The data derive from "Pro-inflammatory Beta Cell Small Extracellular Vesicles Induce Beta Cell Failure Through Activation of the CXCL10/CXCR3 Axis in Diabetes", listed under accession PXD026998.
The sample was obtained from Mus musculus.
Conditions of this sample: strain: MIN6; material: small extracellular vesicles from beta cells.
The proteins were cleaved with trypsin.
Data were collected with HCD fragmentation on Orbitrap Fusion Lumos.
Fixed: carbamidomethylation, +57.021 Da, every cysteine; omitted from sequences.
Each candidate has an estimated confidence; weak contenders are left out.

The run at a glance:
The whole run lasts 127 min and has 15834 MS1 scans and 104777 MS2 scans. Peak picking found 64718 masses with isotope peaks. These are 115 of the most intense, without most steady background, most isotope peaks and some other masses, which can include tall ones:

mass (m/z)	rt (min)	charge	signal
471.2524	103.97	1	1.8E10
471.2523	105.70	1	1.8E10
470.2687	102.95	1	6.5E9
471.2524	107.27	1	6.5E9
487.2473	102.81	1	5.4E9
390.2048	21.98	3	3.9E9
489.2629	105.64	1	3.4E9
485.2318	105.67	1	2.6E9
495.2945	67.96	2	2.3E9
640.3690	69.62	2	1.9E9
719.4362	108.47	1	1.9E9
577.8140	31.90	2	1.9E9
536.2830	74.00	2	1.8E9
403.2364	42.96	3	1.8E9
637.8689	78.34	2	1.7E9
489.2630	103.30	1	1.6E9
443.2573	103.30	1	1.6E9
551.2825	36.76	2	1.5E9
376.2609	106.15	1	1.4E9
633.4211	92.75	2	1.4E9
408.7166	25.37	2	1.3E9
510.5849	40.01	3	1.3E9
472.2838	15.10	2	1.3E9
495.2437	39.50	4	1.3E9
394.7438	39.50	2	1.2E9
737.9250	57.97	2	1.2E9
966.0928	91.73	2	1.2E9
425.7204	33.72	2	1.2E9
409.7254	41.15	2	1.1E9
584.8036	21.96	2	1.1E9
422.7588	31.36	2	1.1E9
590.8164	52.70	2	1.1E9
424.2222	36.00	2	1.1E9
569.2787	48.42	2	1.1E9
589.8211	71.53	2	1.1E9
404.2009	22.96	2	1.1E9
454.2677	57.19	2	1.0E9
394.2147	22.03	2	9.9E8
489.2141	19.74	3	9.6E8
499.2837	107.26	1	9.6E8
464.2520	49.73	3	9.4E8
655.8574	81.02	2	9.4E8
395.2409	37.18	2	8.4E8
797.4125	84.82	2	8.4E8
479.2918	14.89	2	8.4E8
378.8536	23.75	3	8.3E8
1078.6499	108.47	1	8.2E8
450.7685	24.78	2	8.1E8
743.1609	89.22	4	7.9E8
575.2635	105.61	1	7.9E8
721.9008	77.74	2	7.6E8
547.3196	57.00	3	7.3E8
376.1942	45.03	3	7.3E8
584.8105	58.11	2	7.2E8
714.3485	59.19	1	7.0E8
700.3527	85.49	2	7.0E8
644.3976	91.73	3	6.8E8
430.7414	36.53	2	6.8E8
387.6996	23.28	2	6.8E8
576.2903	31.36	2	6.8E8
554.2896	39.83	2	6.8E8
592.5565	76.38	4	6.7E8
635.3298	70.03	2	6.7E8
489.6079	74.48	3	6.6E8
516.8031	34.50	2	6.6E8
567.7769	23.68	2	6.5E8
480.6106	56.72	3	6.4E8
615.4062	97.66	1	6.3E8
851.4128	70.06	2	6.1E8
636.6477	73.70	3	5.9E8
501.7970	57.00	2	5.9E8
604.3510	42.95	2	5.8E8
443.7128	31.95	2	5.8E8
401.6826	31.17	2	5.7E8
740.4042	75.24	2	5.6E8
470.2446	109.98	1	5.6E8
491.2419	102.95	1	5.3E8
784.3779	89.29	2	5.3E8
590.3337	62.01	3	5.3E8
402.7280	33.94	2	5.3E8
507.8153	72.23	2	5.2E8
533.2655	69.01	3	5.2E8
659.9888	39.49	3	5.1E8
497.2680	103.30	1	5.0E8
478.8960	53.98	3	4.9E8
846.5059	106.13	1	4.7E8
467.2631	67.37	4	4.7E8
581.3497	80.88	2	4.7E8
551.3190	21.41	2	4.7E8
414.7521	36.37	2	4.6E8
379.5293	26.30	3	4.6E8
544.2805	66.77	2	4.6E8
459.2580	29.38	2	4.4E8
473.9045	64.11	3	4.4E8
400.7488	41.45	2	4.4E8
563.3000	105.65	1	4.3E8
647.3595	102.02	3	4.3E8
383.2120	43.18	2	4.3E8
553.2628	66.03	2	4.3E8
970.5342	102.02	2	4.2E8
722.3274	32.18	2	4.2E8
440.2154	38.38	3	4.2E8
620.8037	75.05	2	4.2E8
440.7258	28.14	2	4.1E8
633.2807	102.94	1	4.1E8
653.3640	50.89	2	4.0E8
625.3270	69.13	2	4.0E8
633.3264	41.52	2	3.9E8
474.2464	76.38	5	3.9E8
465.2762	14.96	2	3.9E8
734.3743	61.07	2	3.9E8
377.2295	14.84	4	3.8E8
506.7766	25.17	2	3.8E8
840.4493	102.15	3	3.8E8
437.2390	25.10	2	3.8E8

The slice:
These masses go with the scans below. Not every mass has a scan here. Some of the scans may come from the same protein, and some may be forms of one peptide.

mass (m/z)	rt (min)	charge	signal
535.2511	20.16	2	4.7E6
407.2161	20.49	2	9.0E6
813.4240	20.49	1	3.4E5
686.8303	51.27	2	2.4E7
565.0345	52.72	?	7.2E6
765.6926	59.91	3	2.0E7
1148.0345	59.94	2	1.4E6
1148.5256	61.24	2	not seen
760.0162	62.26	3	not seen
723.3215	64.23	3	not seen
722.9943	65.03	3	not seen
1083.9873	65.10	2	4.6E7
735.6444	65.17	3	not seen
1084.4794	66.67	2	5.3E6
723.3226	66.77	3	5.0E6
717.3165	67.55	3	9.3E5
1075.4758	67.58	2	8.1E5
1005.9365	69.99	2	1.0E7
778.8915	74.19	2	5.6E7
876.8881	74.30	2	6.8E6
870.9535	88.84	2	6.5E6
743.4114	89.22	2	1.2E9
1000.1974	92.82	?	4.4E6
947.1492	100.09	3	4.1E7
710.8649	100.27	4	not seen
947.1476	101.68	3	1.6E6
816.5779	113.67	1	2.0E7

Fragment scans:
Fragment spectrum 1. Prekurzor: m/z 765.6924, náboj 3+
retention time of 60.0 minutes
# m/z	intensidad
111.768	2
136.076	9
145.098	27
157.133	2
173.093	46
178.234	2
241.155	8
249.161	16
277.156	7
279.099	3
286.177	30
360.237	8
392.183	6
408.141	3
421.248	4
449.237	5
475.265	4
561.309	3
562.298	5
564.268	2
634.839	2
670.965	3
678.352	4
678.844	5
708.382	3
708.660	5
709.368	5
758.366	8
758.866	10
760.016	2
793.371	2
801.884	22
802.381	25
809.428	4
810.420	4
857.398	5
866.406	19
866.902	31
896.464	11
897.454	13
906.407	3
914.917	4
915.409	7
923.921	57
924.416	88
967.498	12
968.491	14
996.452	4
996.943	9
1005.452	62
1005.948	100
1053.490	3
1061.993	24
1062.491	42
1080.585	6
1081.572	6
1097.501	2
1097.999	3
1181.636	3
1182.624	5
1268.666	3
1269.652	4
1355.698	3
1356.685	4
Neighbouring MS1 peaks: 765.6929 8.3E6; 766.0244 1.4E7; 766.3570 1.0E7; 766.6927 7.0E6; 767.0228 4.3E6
Putative peptide: TALYDESCSSTLASTFSNGRK
Confidence in the match: high
Matched peaks: y3 at 360.237 | y5 at 561.309 | y6 at 708.382 | y7 at 809.428 | y8 at 896.464 | y9 at 967.498 | y10 at 1080.585 | y11 at 1181.636 | y12 at 1268.666 | y12++ at 634.839 | y13 at 1355.698 | y13++ at 678.352 | y14++ at 758.366 | y15++ at 801.884 | y16++ at 866.406 | y17++ at 923.921 | y18++ at 1005.452 | y19++ at 1061.993 | b2 at 173.093 | b3 at 286.177 | b4 at 449.237 | b5 at 564.268 | y15-NH3++ at 793.371 | y16-H2O++ at 857.398 | y17-H2O++ at 914.917 | y17-NH3++ at 915.409 | y18-H2O++ at 996.452 | y18-NH3++ at 996.943 | y19-NH3++ at 1053.490 | a2 at 145.098 | a4 at 421.248 | p-NH3+++ at 760.016 | int(LY-CO) at 249.161 | int(LY) at 277.156 | int(YD) at 279.099 | int(LYD) at 392.183 | int(YDE) at 408.141 | imm Y at 136.076 | y14++ isotope at 758.866 | y15++ isotope at 802.381 | y16++ isotope at 866.902 | y17++ isotope at 924.416 | y18++ isotope at 1005.948 | y19++ isotope at 1062.491

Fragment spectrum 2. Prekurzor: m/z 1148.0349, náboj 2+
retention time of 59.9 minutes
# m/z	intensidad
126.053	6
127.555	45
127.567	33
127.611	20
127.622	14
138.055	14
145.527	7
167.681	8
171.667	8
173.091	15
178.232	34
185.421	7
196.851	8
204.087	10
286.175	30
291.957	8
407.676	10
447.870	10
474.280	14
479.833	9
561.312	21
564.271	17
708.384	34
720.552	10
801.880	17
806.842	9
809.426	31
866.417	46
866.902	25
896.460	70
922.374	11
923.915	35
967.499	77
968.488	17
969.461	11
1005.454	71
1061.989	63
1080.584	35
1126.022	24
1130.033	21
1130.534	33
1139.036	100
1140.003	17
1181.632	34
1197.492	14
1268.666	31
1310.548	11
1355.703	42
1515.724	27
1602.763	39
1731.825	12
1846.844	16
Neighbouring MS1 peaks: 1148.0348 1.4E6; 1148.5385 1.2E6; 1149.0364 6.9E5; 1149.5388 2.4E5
Same neutral mass as scan 1, in a different charge state and at about the same time. Recurring here: that scan's y11, y12, y13, y15++, y16++, y17++, y18++ and y19++.
Putative peptide: TALYDESCSSTLASTFSNGRK
Confidence in the match: high
Matched peaks: y4 at 474.280 | y5 at 561.312 | y6 at 708.384 | y7 at 809.426 | y8 at 896.460 | y9 at 967.499 | y10 at 1080.584 | y11 at 1181.632 | y12 at 1268.666 | y13 at 1355.703 | y14 at 1515.724 | y15 at 1602.763 | y15++ at 801.880 | y16 at 1731.825 | y16++ at 866.417 | y17 at 1846.844 | y17++ at 923.915 | y18++ at 1005.454 | y19++ at 1061.989 | b2 at 173.091 | b3 at 286.175 | b5 at 564.271 | b8-H2O at 922.374 | b11-H2O at 1197.492 | b12-H2O at 1310.548 | p-H2O++ at 1139.036

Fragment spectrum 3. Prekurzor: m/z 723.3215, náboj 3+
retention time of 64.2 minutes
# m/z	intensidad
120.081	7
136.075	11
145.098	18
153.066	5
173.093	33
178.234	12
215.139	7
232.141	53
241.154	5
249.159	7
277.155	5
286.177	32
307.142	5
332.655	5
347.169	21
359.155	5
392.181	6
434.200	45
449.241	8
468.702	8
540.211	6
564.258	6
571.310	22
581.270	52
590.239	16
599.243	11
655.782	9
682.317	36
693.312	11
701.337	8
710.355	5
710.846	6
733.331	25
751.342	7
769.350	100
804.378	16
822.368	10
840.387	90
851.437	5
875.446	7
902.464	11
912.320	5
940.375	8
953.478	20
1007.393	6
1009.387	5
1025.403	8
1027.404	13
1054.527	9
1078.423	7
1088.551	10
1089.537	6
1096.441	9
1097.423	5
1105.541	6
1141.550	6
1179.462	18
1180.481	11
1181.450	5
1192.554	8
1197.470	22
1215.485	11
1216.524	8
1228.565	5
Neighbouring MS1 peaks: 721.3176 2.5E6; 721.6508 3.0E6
Against scan 2, the neutral mass is about 127.11 Da lighter. Shared peaks include scan 2's b2 and b3. Shifted by that mass: scan 2's y4 to 347.169 (y3 here), y5 to 434.200 (y4 here), y6 to 581.270 (y5 here), y7 to 682.317 (y6 here), y8 to 769.350 (y7 here).
Putative peptide: TALYDESCSSTLASTFSN[Deamidated]GR
Confidence in the match: high
Matched peaks: y2 at 232.141 | y3 at 347.169 | y4 at 434.200 | y5 at 581.270 | y6 at 682.317 | y7 at 769.350 | y8 at 840.387 | y9 at 953.478 | y10 at 1054.527 | y11 at 1141.550 | b2 at 173.093 | b3 at 286.177 | b4 at 449.241 | b6 at 693.312 | b8 at 940.375 | b9 at 1027.404 | b11 at 1215.485 | y6-H2O++ at 332.655 | y7-H2O at 751.342 | b11-H2O at 1197.470 | a2 at 145.098 | int(TL) at 215.139 | int(LY-CO) at 249.159 | int(LY) at 277.155 | int(LYD) at 392.181 | imm F at 120.081 | imm Y at 136.075

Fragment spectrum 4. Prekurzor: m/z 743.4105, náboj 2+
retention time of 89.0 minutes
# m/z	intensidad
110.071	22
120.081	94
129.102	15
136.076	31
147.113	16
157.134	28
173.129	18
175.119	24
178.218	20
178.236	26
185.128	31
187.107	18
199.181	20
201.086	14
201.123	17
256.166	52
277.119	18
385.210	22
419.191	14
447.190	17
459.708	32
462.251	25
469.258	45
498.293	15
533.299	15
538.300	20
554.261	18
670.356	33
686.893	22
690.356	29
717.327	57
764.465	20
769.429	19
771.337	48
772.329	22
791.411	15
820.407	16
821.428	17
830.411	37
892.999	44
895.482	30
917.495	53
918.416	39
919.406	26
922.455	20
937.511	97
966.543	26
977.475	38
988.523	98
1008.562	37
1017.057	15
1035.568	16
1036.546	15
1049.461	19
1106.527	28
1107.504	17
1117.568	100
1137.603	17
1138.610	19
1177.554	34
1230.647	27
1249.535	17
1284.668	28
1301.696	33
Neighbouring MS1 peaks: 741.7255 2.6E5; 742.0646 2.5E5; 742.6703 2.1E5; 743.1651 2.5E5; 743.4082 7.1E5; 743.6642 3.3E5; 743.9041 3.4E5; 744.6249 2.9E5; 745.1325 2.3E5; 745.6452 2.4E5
Putative peptide: ALALEANLDLTWR
Confidence in the match: high
Matched peaks: y1 at 175.119 | y3 at 462.251 | y5 at 690.356 | y7 at 917.495 | y8 at 988.523 | y9 at 1117.568 | y10 at 1230.647 | y11 at 1301.696 | b2 at 185.128 | b3 at 256.166 | b5 at 498.293 | y11-NH3 at 1284.668 | a2 at 157.134 | int(ALEA) at 385.210

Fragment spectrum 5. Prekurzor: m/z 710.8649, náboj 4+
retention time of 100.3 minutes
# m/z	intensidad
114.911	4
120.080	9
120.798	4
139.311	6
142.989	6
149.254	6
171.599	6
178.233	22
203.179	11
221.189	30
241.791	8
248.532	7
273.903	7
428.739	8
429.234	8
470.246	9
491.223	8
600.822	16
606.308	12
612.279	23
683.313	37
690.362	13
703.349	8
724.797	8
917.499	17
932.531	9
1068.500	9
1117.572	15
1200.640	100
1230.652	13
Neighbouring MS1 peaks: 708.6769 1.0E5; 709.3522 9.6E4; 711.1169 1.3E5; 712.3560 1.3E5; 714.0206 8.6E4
Putative peptide: HSGTSAAAPEAAGVFALALEANLDLTWR picked at isotope +1
Confidence in the match: low
Matched peaks: y5 at 690.362 | y7 at 917.499 | y9 at 1117.572 | y10 at 1230.652 | b7 at 612.279 | b8 at 683.313 | imm F at 120.080

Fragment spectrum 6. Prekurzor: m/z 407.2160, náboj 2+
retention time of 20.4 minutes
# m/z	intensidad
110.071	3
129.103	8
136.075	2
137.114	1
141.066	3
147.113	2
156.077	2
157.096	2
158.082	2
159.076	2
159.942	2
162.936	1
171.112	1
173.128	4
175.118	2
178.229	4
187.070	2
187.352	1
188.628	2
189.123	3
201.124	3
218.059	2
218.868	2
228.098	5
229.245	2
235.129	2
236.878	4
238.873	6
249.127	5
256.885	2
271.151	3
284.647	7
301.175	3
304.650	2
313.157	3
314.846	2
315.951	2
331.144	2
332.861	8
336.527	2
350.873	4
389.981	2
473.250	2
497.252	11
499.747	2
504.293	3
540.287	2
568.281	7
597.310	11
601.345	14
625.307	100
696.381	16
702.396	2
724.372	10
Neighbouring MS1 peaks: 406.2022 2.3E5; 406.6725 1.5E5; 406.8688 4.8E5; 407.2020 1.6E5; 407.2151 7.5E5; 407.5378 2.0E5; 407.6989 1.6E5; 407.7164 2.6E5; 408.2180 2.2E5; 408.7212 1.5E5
Putative peptide: RNPEAGVA
Confidence in the match: fairly high
Matched peaks: y2 at 189.123 | b2 at 271.151 | b4 at 497.252 | b4++ at 249.127 | b5 at 568.281 | b5++ at 284.647 | b6 at 625.307 | b6++ at 313.157 | b7 at 724.372 | y2-H2O at 171.112 | a5 at 540.287 | a6 at 597.310 | a7 at 696.381 | int(GV-CO) at 129.103 | int(GV) at 157.096

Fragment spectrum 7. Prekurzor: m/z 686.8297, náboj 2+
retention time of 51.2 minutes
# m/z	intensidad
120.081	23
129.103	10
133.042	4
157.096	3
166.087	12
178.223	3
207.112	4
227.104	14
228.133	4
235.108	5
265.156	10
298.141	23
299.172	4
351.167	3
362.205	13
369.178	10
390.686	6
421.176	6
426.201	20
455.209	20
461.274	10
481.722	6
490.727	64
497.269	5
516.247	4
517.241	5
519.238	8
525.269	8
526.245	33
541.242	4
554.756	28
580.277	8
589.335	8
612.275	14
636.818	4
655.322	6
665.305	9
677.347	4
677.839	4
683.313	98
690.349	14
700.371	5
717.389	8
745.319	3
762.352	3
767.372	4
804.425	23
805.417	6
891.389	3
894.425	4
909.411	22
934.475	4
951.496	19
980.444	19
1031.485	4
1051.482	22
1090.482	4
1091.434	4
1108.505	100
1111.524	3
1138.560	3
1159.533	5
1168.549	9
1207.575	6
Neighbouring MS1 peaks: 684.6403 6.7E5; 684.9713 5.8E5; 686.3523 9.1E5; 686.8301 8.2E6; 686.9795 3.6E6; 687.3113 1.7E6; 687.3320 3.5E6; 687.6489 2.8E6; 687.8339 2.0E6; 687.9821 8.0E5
Putative peptide: HSGTSAAAPEAAGVF
Confidence in the match: high
Matched peaks: y1 at 166.087 | y2 at 265.156 | y7 at 690.349 | b6 at 541.242 | b7 at 612.275 | b8 at 683.313 | b9++ at 390.686 | b10 at 909.411 | b10++ at 455.209 | b11 at 980.444 | b11++ at 490.727 | b12 at 1051.482 | b12++ at 526.245 | b13 at 1108.505 | b13++ at 554.756 | b14 at 1207.575 | b8-H2O at 665.305 | b9-H2O at 762.352 | b11-H2O++ at 481.722 | b12-H2O++ at 517.241 | a8 at 655.322 | int(GV-CO) at 129.103 | int(GV) at 157.096 | int(PE) at 227.104 | int(AGV) at 228.133 | int(APE) at 298.141 | int(AAGV) at 299.172 | int(AAPE) at 369.178 | int(PEAAG) at 426.201 | int(PEAAGV) at 525.269 | imm F at 120.081

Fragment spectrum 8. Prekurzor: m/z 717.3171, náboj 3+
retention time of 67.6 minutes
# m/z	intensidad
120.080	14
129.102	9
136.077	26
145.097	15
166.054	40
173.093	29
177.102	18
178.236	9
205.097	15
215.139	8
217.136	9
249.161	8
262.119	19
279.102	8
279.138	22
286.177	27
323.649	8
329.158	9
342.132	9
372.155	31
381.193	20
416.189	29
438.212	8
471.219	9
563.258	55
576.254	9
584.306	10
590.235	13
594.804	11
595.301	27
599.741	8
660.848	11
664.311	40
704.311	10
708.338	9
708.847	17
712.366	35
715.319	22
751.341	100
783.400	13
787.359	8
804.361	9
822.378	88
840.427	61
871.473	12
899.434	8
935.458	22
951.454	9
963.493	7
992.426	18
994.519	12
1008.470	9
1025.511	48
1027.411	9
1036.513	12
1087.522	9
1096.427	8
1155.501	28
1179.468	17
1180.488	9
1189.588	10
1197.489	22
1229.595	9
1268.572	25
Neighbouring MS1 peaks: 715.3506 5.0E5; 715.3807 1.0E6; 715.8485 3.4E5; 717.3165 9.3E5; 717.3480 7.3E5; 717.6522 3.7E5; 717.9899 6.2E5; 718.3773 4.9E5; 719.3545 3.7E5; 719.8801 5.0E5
Compared with scan 3, the neutral mass is about 18.01 Da lighter. Recurring here: scan 3's b2, b3 and b9. Shifted by that mass: that scan's y3 to 329.158, y4 to 416.189, y5 to 563.258, y6 to 664.311, y7 to 751.341.
Putative peptide: TALYDESCSSTLASTFSN[Ammonia-loss]GR
Confidence in the match: medium
Matched peaks: y3 at 329.158 | y4 at 416.189 | y5 at 563.258 | y6 at 664.311 | y7 at 751.341 | y8 at 822.378 | y9 at 935.458 | y10 at 1036.513 | b2 at 173.093 | b3 at 286.177 | b9 at 1027.411 | y6-H2O++ at 323.649 | y8-H2O at 804.361 | b10-H2O at 1096.427 | b11-H2O at 1197.489 | a2 at 145.097 | int(TL) at 215.139 | int(YD) at 279.102 | imm F at 120.080 | imm Y at 136.077

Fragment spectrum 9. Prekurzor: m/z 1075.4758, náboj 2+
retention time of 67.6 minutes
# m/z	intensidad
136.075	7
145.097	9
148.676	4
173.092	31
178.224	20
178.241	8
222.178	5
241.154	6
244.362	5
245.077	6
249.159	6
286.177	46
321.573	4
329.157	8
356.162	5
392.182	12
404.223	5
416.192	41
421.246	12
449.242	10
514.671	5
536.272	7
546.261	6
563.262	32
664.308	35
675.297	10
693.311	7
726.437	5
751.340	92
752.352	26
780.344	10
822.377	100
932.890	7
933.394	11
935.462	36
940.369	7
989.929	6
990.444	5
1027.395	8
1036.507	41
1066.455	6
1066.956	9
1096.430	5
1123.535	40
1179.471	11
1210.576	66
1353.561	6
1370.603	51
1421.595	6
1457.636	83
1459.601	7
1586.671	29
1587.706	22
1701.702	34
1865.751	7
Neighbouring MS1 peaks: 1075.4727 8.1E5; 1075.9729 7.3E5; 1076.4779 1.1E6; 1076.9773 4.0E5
Compared with scan 3, the neutral mass is about 18.01 Da lighter. Recurring here: that scan's b2, b3, b4, b6, b8 and b9. Moved by the same mass: that scan's y3 to 329.157, y4 to 416.192, y5 to 563.262, y6 to 664.308, y7 to 751.340.
Putative peptide: TALYDESCSSTLASTFSN[Ammonia-loss]GR
Confidence in the match: medium
Matched peaks: y3 at 329.157 | y4 at 416.192 | y5 at 563.262 | y6 at 664.308 | y7 at 751.340 | y8 at 822.377 | y9 at 935.462 | y10 at 1036.507 | y11 at 1123.535 | y12 at 1210.576 | y13 at 1370.603 | y14 at 1457.636 | y15 at 1586.671 | y16 at 1701.702 | y17++ at 932.890 | b2 at 173.092 | b3 at 286.177 | b4 at 449.242 | b6 at 693.311 | b7 at 780.344 | b8 at 940.369 | b9 at 1027.395 | b15 at 1587.706 | y13-NH3 at 1353.561 | b5-H2O at 546.261 | b6-H2O at 675.297 | b10-H2O at 1096.430 | a2 at 145.097 | a4 at 421.246 | a7 at 752.352 | p-H2O++ at 1066.455 | p-NH3++ at 1066.956 | int(DE) at 245.077 | int(LYD) at 392.182 | imm Y at 136.075 | y17++ isotope at 933.394

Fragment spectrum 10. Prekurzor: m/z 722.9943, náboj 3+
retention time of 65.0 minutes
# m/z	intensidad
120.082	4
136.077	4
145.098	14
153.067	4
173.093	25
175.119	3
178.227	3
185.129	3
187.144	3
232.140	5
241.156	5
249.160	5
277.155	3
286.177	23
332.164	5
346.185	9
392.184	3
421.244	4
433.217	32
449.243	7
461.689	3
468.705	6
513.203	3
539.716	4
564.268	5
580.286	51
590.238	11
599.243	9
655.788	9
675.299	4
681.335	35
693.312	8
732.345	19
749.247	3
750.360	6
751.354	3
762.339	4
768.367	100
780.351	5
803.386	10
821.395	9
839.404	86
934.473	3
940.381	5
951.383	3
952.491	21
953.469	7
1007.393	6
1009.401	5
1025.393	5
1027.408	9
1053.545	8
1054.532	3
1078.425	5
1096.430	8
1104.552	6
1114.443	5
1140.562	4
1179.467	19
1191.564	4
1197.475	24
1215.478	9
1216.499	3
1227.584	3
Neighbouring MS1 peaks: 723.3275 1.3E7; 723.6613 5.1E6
Compared with scan 3, the neutral mass is about 0.98 Da lighter. Shared peaks include scan 3's b2, b3, b4, b6, b8, b9, b11 and y2. Moved by the same mass: that scan's y3 to 346.185, y4 to 433.217, y5 to 580.286, y6 to 681.335, y7 to 768.367.
Putative peptide: TALYDESCSSTLASTFSNGR
Confidence in the match: high
Matched peaks: y1 at 175.119 | y2 at 232.140 | y3 at 346.185 | y4 at 433.217 | y5 at 580.286 | y6 at 681.335 | y7 at 768.367 | y8 at 839.404 | y9 at 952.491 | y10 at 1053.545 | y11 at 1140.562 | y12 at 1227.584 | b2 at 173.093 | b3 at 286.177 | b4 at 449.243 | b5 at 564.268 | b6 at 693.312 | b7 at 780.351 | b8 at 940.381 | b9 at 1027.408 | b10 at 1114.443 | b11 at 1215.478 | y6-H2O++ at 332.164 | y7-H2O at 750.360 | y8-H2O at 821.395 | y9-H2O at 934.473 | b6-H2O at 675.299 | b7-H2O at 762.339 | b9-H2O at 1009.401 | b10-H2O at 1096.430 | b11-H2O at 1197.475 | a2 at 145.098 | a4 at 421.244 | int(AL) at 185.129 | int(LY-CO) at 249.160 | int(LY) at 277.155 | int(LYD) at 392.184 | imm F at 120.082 | imm Y at 136.077

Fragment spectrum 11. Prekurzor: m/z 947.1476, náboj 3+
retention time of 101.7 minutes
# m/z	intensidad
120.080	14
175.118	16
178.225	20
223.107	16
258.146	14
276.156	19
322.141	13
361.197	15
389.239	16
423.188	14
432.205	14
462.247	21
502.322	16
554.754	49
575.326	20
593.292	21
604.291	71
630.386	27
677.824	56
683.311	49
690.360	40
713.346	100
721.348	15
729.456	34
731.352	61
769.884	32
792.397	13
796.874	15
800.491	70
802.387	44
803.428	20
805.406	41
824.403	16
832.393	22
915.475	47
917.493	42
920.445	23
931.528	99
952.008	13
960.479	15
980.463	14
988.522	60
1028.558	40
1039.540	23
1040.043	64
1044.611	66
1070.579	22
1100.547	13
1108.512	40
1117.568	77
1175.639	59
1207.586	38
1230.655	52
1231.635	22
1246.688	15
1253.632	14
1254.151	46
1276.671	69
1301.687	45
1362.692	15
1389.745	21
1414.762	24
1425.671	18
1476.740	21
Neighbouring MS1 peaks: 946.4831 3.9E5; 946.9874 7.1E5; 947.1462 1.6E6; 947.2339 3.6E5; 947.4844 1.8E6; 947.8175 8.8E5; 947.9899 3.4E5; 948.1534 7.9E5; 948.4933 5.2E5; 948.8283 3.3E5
Relative to scan 4, this peptide measures about 1353.61 Da heavier. Recurring here: that scan's y1, y3, y5, y7, y8, y9, y10 and y11.
Putative peptide: HSGTSAAAPEAAGVFALALEANLDLTWR
Confidence in the match: fairly high
Matched peaks: y1 at 175.118 | y2 at 361.197 | y3 at 462.247 | y4 at 575.326 | y5 at 690.360 | y6 at 803.428 | y7 at 917.493 | y8 at 988.522 | y9 at 1117.568 | y10 at 1230.655 | y11 at 1301.687 | y12 at 1414.762 | b8 at 683.311 | b13 at 1108.512 | b13++ at 554.754 | b14 at 1207.586 | b14++ at 604.291 | b15++ at 677.824 | b16 at 1425.671 | b16++ at 713.346 | b17++ at 769.884 | b18++ at 805.406 | y9-NH3 at 1100.547 | b26-NH3++ at 1231.635 | imm F at 120.080

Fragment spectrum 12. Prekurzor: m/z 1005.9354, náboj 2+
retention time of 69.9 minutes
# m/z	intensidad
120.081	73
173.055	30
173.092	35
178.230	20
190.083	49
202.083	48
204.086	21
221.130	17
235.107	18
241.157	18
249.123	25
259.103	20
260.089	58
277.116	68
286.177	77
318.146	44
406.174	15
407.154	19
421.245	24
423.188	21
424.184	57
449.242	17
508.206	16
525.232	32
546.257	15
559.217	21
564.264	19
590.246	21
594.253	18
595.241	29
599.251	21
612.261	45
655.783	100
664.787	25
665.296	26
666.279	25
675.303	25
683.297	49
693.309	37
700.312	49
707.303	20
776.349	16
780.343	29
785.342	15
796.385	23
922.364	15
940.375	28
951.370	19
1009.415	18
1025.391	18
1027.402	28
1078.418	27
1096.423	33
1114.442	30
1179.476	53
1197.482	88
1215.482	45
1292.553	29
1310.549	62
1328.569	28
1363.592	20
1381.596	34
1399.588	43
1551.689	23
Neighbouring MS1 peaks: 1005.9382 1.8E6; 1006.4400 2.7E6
Against scan 10, this peptide measures about 156.10 Da lighter. Shared peaks include that scan's b4, b5, b6, b7, b8, b9, b10 and b11. Moved by the same mass: that scan's y3 to 190.083 (y2 here), y4 to 277.116 (y3 here), y5 to 424.184 (y4 here), y6 to 525.232 (y5 here), y7 to 612.261 (y6 here).
Putative peptide: TALYDESCSSTLASTFSNG
Confidence in the match: high
Matched peaks: y2 at 190.083 | y3 at 277.116 | y4 at 424.184 | y5 at 525.232 | y6 at 612.261 | y7 at 683.297 | y8 at 796.385 | b2 at 173.092 | b3 at 286.177 | b4 at 449.242 | b5 at 564.264 | b6 at 693.309 | b7 at 780.343 | b8 at 940.375 | b9 at 1027.402 | b10 at 1114.442 | b11 at 1215.482 | b12 at 1328.569 | b13 at 1399.588 | y2-NH3 at 173.055 | y3-H2O at 259.103 | y3-NH3 at 260.089 | y4-H2O at 406.174 | y4-NH3 at 407.154 | y5-NH3 at 508.206 | y6-H2O at 594.253 | y6-NH3 at 595.241 | y7-H2O at 665.296 | y7-NH3 at 666.279 | b5-H2O at 546.257 | b6-H2O at 675.303 | b8-H2O at 922.364 | b10-H2O at 1096.423 | b11-H2O at 1197.482 | b12-H2O at 1310.549 | b13-H2O at 1381.596 | a4 at 421.245 | int(SN) at 202.083 | int(TF-CO) at 221.130 | int(FS) at 235.107 | int(TF) at 249.123 | int(STFS) at 423.188 | imm F at 120.081

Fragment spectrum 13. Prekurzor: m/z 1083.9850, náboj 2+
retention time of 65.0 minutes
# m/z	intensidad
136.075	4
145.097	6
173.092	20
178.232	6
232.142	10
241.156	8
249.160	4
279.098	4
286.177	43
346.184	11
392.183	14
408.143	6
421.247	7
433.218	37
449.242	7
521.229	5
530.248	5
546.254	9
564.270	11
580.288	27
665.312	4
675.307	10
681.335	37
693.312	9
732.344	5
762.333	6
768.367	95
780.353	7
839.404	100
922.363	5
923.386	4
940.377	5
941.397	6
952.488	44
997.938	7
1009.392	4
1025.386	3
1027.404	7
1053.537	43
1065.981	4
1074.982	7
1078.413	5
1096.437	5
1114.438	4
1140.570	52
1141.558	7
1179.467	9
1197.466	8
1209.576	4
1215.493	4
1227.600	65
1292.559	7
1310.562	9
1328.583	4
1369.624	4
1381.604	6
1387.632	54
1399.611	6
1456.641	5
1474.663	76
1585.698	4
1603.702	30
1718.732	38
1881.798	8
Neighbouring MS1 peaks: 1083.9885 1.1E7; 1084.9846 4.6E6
The same neutral mass as scan 10, in a different charge state and at about the same time. Shared peaks include scan 10's y5, y6, y7, y8, y9, y10, y11 and y12.
Putative peptide: TALYDESCSSTLASTFSNGR
Confidence in the match: high
Matched peaks: y2 at 232.142 | y3 at 346.184 | y4 at 433.218 | y5 at 580.288 | y6 at 681.335 | y7 at 768.367 | y8 at 839.404 | y9 at 952.488 | y10 at 1053.537 | y11 at 1140.570 | y12 at 1227.600 | y13 at 1387.632 | y14 at 1474.663 | y15 at 1603.702 | y16 at 1718.732 | y17 at 1881.798 | y17++ at 941.397 | y18++ at 997.938 | b2 at 173.092 | b3 at 286.177 | b4 at 449.242 | b5 at 564.270 | b6 at 693.312 | b7 at 780.353 | b8 at 940.377 | b9 at 1027.404 | b10 at 1114.438 | b11 at 1215.493 | b12 at 1328.583 | b13 at 1399.611 | y13-H2O at 1369.624 | y14-H2O at 1456.641 | y15-H2O at 1585.698 | b5-H2O at 546.254 | b6-H2O at 675.307 | b7-H2O at 762.333 | b8-H2O at 922.363 | b9-H2O at 1009.392 | b10-H2O at 1096.437 | b11-H2O at 1197.466 | b12-H2O at 1310.562 | b13-H2O at 1381.604 | a2 at 145.097 | a4 at 421.247 | a6 at 665.312 | p-H2O++ at 1074.982 | int(YD) at 279.098 | int(LYD) at 392.183 | int(YDE) at 408.143 | int(LYDE) at 521.229 | imm Y at 136.075

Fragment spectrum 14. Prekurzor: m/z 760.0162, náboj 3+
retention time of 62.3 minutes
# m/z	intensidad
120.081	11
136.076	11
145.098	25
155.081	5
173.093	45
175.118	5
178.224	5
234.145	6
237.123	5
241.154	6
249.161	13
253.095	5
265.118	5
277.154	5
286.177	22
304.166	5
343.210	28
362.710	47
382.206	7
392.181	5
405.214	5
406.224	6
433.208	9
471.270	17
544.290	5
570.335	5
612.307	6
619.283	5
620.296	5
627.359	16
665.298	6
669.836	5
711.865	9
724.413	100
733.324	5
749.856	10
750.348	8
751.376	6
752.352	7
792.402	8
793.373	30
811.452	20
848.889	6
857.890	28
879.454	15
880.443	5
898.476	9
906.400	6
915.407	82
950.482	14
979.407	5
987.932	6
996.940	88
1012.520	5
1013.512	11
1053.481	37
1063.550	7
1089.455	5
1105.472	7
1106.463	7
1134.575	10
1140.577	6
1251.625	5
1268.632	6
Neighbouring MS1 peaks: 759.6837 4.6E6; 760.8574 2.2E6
Relative to scan 2, this peptide measures about 17.03 Da lighter. Recurring here: that scan's b2 and b3. Moved by the same mass: that scan's y5 to 544.290, y7 to 792.402, y9 to 950.482, y10 to 1063.550, y12 to 1251.625.
Putative peptide: TALYDESCSSTLASTFSN[Ammonia-loss]GRK
Confidence in the match: low
Matched peaks: y5 at 544.290 | y7 at 792.402 | y9 at 950.482 | y10 at 1063.550 | y12 at 1251.625 | y13++ at 669.836 | y14++ at 749.856 | y15++ at 793.373 | y16++ at 857.890 | y17++ at 915.407 | y18++ at 996.940 | y19++ at 1053.481 | b2 at 173.093 | b3 at 286.177 | y3-NH3 at 343.210 | y16-H2O++ at 848.889 | y17-H2O++ at 906.400 | y18-H2O++ at 987.932 | b2-H2O at 155.081 | a2 at 145.098 | int(LY-CO) at 249.161 | int(LY) at 277.154 | int(LYD) at 392.181 | imm F at 120.081 | imm Y at 136.076

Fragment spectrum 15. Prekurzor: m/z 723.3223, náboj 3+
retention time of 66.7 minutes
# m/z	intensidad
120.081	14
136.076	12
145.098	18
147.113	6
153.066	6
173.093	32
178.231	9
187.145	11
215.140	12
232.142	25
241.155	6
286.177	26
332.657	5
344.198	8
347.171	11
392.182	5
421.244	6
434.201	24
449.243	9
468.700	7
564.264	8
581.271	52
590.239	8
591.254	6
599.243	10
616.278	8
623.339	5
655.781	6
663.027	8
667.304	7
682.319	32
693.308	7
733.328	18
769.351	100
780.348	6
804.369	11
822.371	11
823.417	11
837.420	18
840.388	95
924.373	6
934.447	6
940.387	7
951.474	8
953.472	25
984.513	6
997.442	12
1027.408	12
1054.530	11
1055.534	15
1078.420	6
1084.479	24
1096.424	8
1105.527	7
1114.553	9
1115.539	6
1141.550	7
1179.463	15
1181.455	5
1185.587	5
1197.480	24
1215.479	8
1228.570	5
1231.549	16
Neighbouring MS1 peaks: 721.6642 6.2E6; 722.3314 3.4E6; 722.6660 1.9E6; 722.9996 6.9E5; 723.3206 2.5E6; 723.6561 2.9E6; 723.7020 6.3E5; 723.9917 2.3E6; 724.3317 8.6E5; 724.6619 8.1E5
The same precursor as scan 3, but 2 min later. Shared peaks include that scan's y4, y5, y6, y7, y8, y9, y10 and y11.
Putative peptide: TALYDESCSSTLASTFSN[Deamidated]GR
Confidence in the match: high
Matched peaks: y2 at 232.142 | y3 at 347.171 | y4 at 434.201 | y5 at 581.271 | y6 at 682.319 | y7 at 769.351 | y8 at 840.388 | y9 at 953.472 | y10 at 1054.530 | y11 at 1141.550 | y12 at 1228.570 | b2 at 173.093 | b3 at 286.177 | b4 at 449.243 | b5 at 564.264 | b6 at 693.308 | b7 at 780.348 | b8 at 940.387 | b9 at 1027.408 | b11 at 1215.479 | y6-H2O++ at 332.657 | y8-H2O at 822.371 | b10-H2O at 1096.424 | b11-H2O at 1197.480 | a2 at 145.098 | a4 at 421.244 | p++ at 1084.479 | int(TL-CO) at 187.145 | int(TL) at 215.140 | int(LYD) at 392.182 | imm F at 120.081 | imm Y at 136.076 | y10 isotope at 1055.534

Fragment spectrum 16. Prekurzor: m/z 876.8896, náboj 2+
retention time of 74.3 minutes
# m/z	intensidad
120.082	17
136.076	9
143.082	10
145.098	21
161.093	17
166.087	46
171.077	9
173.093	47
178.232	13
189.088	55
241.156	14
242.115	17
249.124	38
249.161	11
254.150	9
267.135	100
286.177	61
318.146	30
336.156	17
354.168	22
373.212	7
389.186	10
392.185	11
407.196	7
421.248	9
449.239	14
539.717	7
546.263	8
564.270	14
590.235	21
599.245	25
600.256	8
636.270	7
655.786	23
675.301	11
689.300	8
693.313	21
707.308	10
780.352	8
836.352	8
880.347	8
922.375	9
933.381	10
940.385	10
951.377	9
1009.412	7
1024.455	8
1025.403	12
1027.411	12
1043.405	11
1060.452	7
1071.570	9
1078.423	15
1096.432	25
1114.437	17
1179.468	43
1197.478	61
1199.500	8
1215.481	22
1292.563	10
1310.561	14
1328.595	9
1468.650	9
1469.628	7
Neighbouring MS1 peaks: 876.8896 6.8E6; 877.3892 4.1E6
Against scan 12, the neutral mass is about 258.09 Da lighter. Shared peaks include that scan's b4, b5, b6, b7, b8, b9, b10 and b11. Moved by the same mass: scan 12's y4 to 166.087 (y1 here), y5 to 267.135 (y2 here), y6 to 354.168 (y3 here).
Putative peptide: TALYDESCSSTLASTF
Confidence in the match: high
Matched peaks: y1 at 166.087 | y2 at 267.135 | y3 at 354.168 | y10 at 1060.452 | b2 at 173.093 | b3 at 286.177 | b4 at 449.239 | b5 at 564.270 | b6 at 693.313 | b7 at 780.352 | b8 at 940.385 | b9 at 1027.411 | b10 at 1114.437 | b11 at 1215.481 | y2-H2O at 249.124 | y3-H2O at 336.156 | y4-H2O at 407.196 | b5-H2O at 546.263 | b6-H2O at 675.301 | b8-H2O at 922.375 | b9-H2O at 1009.412 | b10-H2O at 1096.432 | b11-H2O at 1197.478 | b12-H2O at 1310.561 | b14-H2O at 1468.650 | a2 at 145.098 | a4 at 421.248 | int(ST-CO) at 161.093 | int(ST-H2O) at 171.077 | int(ST) at 189.088 | int(STLA) at 373.212 | int(LYD) at 392.185 | imm F at 120.082 | imm Y at 136.076

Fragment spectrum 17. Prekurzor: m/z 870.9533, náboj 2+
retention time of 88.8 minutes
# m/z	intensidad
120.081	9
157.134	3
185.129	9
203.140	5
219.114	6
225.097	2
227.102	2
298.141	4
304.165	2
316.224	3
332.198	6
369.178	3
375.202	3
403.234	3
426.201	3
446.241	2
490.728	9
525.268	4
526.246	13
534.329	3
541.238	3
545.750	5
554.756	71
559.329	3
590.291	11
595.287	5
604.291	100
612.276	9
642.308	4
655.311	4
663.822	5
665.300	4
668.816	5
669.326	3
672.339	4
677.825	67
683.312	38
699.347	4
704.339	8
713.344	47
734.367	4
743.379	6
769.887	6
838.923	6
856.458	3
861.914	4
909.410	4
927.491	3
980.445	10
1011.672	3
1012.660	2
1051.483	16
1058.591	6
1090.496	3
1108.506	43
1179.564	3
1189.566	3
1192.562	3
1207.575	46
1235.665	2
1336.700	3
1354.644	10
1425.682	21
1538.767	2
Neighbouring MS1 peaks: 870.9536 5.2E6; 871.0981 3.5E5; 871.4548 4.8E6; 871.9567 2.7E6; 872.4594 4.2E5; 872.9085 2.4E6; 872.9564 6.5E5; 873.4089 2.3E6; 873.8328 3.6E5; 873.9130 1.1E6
Relative to scan 7, the neutral mass is about 368.25 Da heavier. Recurring here: scan 7's b10, b11, b11++, b12, b12++, b13, b13++ and b14. Shifted by that mass: scan 7's y1 to 534.329 (y5 here), y7 to 1058.591 (y11 here).
Putative peptide: HSGTSAAAPEAAGVFALAL
Confidence in the match: high
Matched peaks: y2 at 203.140 | y3 at 316.224 | y5 at 534.329 | y11 at 1058.591 | b2 at 225.097 | b6 at 541.238 | b7 at 612.276 | b8 at 683.312 | b10 at 909.410 | b11 at 980.445 | b11++ at 490.728 | b12 at 1051.483 | b12++ at 526.246 | b13 at 1108.506 | b13++ at 554.756 | b14 at 1207.575 | b14++ at 604.291 | b15 at 1354.644 | b15++ at 677.825 | b16 at 1425.682 | b16++ at 713.344 | b17 at 1538.767 | b17++ at 769.887 | y2-H2O at 185.129 | b8-H2O at 665.300 | b13-H2O at 1090.496 | b13-H2O++ at 545.750 | b14-H2O at 1189.566 | b14-H2O++ at 595.287 | b15-H2O++ at 668.816 | b16-H2O++ at 704.339 | int(FA) at 219.114 | int(PE) at 227.102 | int(APE) at 298.141 | int(GVF) at 304.165 | int(FAL) at 332.198 | int(AAPE) at 369.178 | int(AGVF) at 375.202 | int(FALA) at 403.234 | int(PEAAG) at 426.201 | int(PEAAGV) at 525.268 | imm F at 120.081

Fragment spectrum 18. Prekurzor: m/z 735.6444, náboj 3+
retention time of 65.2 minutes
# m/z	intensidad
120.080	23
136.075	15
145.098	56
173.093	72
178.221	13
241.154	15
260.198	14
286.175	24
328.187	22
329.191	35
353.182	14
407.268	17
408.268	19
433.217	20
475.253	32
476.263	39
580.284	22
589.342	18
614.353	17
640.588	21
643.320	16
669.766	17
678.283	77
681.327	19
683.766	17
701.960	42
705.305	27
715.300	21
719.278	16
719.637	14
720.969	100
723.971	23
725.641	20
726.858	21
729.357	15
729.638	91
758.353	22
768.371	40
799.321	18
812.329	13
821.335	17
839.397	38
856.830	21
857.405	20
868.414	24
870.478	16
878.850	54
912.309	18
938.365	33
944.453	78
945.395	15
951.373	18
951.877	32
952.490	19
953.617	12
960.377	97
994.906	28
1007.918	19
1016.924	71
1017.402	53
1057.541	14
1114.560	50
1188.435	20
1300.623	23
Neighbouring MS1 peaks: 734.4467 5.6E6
Compared with scan 10, the neutral mass is about 37.95 Da heavier. Shared peaks include that scan's b2, b3, y4, y5, y6, y7, y8 and y9.
Putative peptide: TALYDESCSSTLASTFSNGR, carrying a calcium ion in place of two protons (+37.947 Da) at an undetermined site
Confidence in the match: fairly high
Matched peaks: y4 at 433.217 | y5 at 580.284 | y6 at 681.327 | y7 at 768.371 | y8 at 839.397 | y9 at 952.490 | y15++ at 821.335 | y16++ at 878.850 | y17++ at 960.377 | y17+++ at 640.588 | y18++ at 1016.924 | y18+++ at 678.283 | y19+++ at 701.960 | b2 at 173.093 | b3 at 286.175 | y15-H2O++ at 812.329 | y17-H2O++ at 951.373 | y17-NH3++ at 951.877 | y18-H2O++ at 1007.918 | a2 at 145.098 | p-H2O+++ at 729.638 | imm F at 120.080 | imm Y at 136.075

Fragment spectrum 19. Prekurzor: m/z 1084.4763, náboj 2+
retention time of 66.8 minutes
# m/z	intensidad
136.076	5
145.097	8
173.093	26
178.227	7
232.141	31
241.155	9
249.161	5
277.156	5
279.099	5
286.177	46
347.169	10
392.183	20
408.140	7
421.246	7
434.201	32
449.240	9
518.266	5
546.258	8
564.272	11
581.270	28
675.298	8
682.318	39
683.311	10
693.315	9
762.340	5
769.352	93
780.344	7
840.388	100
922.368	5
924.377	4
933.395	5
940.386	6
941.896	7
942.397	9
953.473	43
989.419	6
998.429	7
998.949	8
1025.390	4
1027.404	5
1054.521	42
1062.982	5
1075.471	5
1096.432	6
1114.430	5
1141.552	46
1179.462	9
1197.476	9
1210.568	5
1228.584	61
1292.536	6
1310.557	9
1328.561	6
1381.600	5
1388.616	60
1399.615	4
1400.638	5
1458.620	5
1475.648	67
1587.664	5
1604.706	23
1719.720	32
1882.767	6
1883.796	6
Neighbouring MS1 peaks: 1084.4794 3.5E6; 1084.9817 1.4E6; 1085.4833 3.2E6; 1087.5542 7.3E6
Same neutral mass as scan 3, at another charge, but 3 min later. The peaks in common include scan 3's y4, y5, y6, y7, y8, y9, y10 and y11.
Putative peptide: TALYDESCSSTLASTFSN[Deamidated]GR
Confidence in the match: high
Matched peaks: y2 at 232.141 | y3 at 347.169 | y4 at 434.201 | y5 at 581.270 | y6 at 682.318 | y7 at 769.352 | y8 at 840.388 | y9 at 953.473 | y10 at 1054.521 | y11 at 1141.552 | y12 at 1228.584 | y13 at 1388.616 | y14 at 1475.648 | y15 at 1604.706 | y16 at 1719.720 | y17 at 1882.767 | y17++ at 941.896 | y18++ at 998.429 | b2 at 173.093 | b3 at 286.177 | b4 at 449.240 | b5 at 564.272 | b6 at 693.315 | b7 at 780.344 | b9 at 1027.404 | b10 at 1114.430 | b12 at 1328.561 | b13 at 1399.615 | y12-H2O at 1210.568 | y14-NH3 at 1458.620 | b5-H2O at 546.258 | b6-H2O at 675.298 | b7-H2O at 762.340 | b8-H2O at 922.368 | b10-H2O at 1096.432 | b11-H2O at 1197.476 | b12-H2O at 1310.557 | b13-H2O at 1381.600 | a2 at 145.097 | a4 at 421.246 | p-H2O++ at 1075.471 | int(LY-CO) at 249.161 | int(LY) at 277.156 | int(YD) at 279.099 | int(LYD) at 392.183 | int(YDE) at 408.140 | imm Y at 136.076 | y17++ isotope at 942.397

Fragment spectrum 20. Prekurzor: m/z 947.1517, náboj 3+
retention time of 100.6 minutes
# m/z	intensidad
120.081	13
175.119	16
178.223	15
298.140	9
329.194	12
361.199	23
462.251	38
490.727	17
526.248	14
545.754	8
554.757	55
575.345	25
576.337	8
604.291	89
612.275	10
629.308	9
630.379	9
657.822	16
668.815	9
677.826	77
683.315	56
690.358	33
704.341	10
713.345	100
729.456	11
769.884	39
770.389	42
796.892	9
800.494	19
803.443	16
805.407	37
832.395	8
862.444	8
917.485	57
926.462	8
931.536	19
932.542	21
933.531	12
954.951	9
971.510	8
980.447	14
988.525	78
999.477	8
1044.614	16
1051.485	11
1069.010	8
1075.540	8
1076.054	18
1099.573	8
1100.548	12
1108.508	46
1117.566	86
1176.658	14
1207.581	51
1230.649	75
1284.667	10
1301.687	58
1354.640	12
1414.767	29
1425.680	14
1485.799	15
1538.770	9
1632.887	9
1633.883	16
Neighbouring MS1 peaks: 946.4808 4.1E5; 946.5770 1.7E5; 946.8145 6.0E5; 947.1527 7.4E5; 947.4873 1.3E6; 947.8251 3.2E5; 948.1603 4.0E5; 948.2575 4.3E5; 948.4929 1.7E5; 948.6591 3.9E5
The same precursor as scan 11. The peaks in common include scan 11's y5, y6, y7, y8, y9, y10, y11 and y12.
Putative peptide: HSGTSAAAPEAAGVFALALEANLDLTWR
Confidence in the match: high
Matched peaks: y1 at 175.119 | y2 at 361.199 | y3 at 462.251 | y5 at 690.358 | y6 at 803.443 | y7 at 917.485 | y8 at 988.525 | y9 at 1117.566 | y10 at 1230.649 | y11 at 1301.687 | y12 at 1414.767 | y13 at 1485.799 | y14 at 1632.887 | b7 at 612.275 | b8 at 683.315 | b11 at 980.447 | b11++ at 490.727 | b12 at 1051.485 | b12++ at 526.248 | b13 at 1108.508 | b13++ at 554.757 | b14 at 1207.581 | b14++ at 604.291 | b15 at 1354.640 | b15++ at 677.826 | b16 at 1425.680 | b16++ at 713.345 | b17 at 1538.770 | b17++ at 769.884 | b18++ at 805.407 | b20++ at 926.462 | b23++ at 1075.540 | y8-NH3 at 971.510 | y9-NH3 at 1100.548 | y11-NH3 at 1284.667 | b13-H2O++ at 545.754 | b15-H2O++ at 668.815 | b16-H2O++ at 704.341 | int(APE) at 298.140 | imm F at 120.081 | b17++ isotope at 770.389 | y14 isotope at 1633.883
Apparently also in the isolation window: SYATGIQAQGGTNINDAMLMAVQLLEK, 3+, precursor 946.48. Ions: y6 at 729.456 | y7 at 800.494 | y8 at 931.536 | y9 at 1044.614

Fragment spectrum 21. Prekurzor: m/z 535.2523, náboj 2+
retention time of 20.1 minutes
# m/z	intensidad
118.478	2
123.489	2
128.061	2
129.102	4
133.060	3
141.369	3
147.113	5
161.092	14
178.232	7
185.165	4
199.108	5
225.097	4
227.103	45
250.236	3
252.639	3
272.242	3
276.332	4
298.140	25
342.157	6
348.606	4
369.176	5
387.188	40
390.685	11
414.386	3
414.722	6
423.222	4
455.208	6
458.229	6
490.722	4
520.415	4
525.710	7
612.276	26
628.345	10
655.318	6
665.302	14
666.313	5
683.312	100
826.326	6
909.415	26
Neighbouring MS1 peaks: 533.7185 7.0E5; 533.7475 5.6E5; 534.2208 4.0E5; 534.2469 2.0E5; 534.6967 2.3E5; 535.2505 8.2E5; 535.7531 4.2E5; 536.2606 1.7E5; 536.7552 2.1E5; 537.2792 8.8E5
Relative to scan 7, the neutral mass is about 303.15 Da lighter. The peaks in common include scan 7's b7, b8, b9++, b10, b10++ and b11++. Moved by the same mass: that scan's y7 to 387.188 (y4 here).
Putative peptide: HSGTSAAAPEAA
Confidence in the match: high
Matched peaks: y2 at 161.092 | y4 at 387.188 | y5 at 458.229 | b2 at 225.097 | b7 at 612.276 | b8 at 683.312 | b8++ at 342.157 | b9++ at 390.685 | b10 at 909.415 | b10++ at 455.208 | b11++ at 490.722 | y4-H2O at 369.176 | b8-H2O at 665.302 | a8 at 655.318 | int(PE-CO) at 199.108 | int(PE) at 227.103 | int(APE) at 298.140

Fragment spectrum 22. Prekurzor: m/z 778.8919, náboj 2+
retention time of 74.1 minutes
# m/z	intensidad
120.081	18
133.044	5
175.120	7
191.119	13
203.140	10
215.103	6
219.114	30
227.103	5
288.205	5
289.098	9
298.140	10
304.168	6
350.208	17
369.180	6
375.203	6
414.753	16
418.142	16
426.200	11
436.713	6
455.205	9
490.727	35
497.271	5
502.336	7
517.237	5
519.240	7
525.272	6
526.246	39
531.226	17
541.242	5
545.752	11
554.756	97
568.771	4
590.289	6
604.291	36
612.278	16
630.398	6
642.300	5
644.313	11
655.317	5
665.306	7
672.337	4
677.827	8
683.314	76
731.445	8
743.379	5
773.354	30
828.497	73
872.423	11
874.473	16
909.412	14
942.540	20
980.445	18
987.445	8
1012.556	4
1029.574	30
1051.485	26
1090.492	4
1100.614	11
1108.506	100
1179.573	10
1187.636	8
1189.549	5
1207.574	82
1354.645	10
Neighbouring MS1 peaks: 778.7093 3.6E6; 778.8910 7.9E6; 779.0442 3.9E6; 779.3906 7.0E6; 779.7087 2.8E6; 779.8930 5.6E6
Compared with scan 17, the neutral mass is about 184.12 Da lighter. The peaks in common include scan 17's b12++, b13, b13++, b14, b14++, b15, b15++ and y2. Shifted by that mass: that scan's y5 to 350.208 (y3 here), y11 to 874.473 (y9 here).
Putative peptide: HSGTSAAAPEAAGVFAL
Confidence in the match: high
Matched peaks: y2 at 203.140 | y3 at 350.208 | y9 at 874.473 | b6 at 541.242 | b7 at 612.278 | b8 at 683.314 | b10 at 909.412 | b10++ at 455.205 | b11 at 980.445 | b11++ at 490.727 | b12 at 1051.485 | b12++ at 526.246 | b13 at 1108.506 | b13++ at 554.756 | b14 at 1207.574 | b14++ at 604.291 | b15 at 1354.645 | b15++ at 677.827 | b8-H2O at 665.306 | b12-H2O++ at 517.237 | b13-H2O at 1090.492 | b13-H2O++ at 545.752 | a8 at 655.317 | a14 at 1179.573 | int(FA-CO) at 191.119 | int(FA) at 219.114 | int(PE) at 227.103 | int(APE) at 298.140 | int(GVF) at 304.168 | int(AAPE) at 369.180 | int(AGVF) at 375.203 | int(PEAAG) at 426.200 | int(PEAAGV) at 525.272 | imm F at 120.081

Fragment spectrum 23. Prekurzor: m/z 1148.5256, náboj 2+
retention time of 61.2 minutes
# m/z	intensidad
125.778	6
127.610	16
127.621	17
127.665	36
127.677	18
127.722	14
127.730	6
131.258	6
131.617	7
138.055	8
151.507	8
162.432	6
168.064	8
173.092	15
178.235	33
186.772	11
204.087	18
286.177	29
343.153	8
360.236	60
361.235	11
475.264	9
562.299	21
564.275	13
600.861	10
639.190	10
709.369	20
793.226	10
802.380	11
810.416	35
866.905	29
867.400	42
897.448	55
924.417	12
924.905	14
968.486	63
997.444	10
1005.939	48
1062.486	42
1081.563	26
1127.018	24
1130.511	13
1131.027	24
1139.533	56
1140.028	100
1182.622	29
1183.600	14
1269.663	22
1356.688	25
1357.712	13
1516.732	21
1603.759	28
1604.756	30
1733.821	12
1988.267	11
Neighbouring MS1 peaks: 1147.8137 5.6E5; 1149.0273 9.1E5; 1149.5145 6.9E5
Against scan 1, this peptide measures about 0.98 Da heavier. Recurring here: that scan's b2, b3, b5 and y3. Shifted by that mass: scan 1's y5 to 562.299, y6 to 709.369, y7 to 810.416, y8 to 897.448, y9 to 968.486.
Putative peptide: TALYDESCSSTLASTFSN[Deamidated]GRK
Confidence in the match: high
Matched peaks: y3 at 360.236 | y4 at 475.264 | y5 at 562.299 | y6 at 709.369 | y7 at 810.416 | y8 at 897.448 | y9 at 968.486 | y10 at 1081.563 | y11 at 1182.622 | y12 at 1269.663 | y13 at 1356.688 | y14 at 1516.732 | y15 at 1603.759 | y15++ at 802.380 | y16++ at 866.905 | y17++ at 924.417 | y18++ at 1005.939 | y19++ at 1062.486 | b2 at 173.092 | b3 at 286.177 | b5 at 564.275 | y18-NH3++ at 997.444 | p-H2O++ at 1139.533 | p-NH3++ at 1140.028 | y16++ isotope at 867.400 | y15 isotope at 1604.756

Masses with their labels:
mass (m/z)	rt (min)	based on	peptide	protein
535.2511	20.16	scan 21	HSGTSAAAPEAA	Pcsk2
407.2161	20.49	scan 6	RNPEAGVA	Pcsk2
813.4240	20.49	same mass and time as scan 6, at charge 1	RNPEAGVA	Pcsk2
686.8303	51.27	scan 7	HSGTSAAAPEAAGVF	Pcsk2
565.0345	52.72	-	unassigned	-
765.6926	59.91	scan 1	TALYDESCSSTLASTFSNGRK	Pcsk2
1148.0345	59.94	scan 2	TALYDESCSSTLASTFSNGRK	Pcsk2
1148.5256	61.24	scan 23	TALYDESCSSTLASTFSN[Deamidated]GRK	Pcsk2
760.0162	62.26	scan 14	TALYDESCSSTLASTFSN[Ammonia-loss]GRK (uncertain)	Pcsk2, if the peptide is right
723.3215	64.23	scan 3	TALYDESCSSTLASTFSN[Deamidated]GR	Pcsk2
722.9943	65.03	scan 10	TALYDESCSSTLASTFSNGR	Pcsk2
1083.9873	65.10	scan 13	TALYDESCSSTLASTFSNGR	Pcsk2
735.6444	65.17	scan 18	TALYDESCSSTLASTFSNGR with a calcium ion in place of two protons (+37.947 Da); the site is not settled	Pcsk2
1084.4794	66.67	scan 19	TALYDESCSSTLASTFSN[Deamidated]GR	Pcsk2
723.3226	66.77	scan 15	TALYDESCSSTLASTFSN[Deamidated]GR	Pcsk2
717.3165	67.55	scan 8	TALYDESCSSTLASTFSN[Ammonia-loss]GR (uncertain)	Pcsk2, if the peptide is right
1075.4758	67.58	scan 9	TALYDESCSSTLASTFSN[Ammonia-loss]GR (uncertain)	Pcsk2, if the peptide is right
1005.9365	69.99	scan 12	TALYDESCSSTLASTFSNG	Pcsk2
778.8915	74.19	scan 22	HSGTSAAAPEAAGVFAL	Pcsk2
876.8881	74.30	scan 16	TALYDESCSSTLASTF	Pcsk2
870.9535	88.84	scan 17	HSGTSAAAPEAAGVFALAL	Pcsk2
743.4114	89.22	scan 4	ALALEANLDLTWR	Pcsk2
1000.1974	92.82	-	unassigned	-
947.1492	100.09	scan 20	HSGTSAAAPEAAGVFALALEANLDLTWR	Pcsk2
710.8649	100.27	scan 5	HSGTSAAAPEAAGVFALALEANLDLTWR picked at isotope +1 (uncertain)	Pcsk2, if the peptide is right
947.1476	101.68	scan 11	HSGTSAAAPEAAGVFALALEANLDLTWR	Pcsk2
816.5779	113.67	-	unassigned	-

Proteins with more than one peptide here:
- Scans 1, 2, 3, 4, 6, 7, 10, 11, 12, 13, 15, 16, 17, 18, 19, 20, 21, 22 and 23: 11 peptides of Neuroendocrine convertase 2 (Pcsk2, P21661). These scans cover residues 339-367 and 379-406 of its 637 residues. Scans 5, 8, 9 and 14 may belong here too.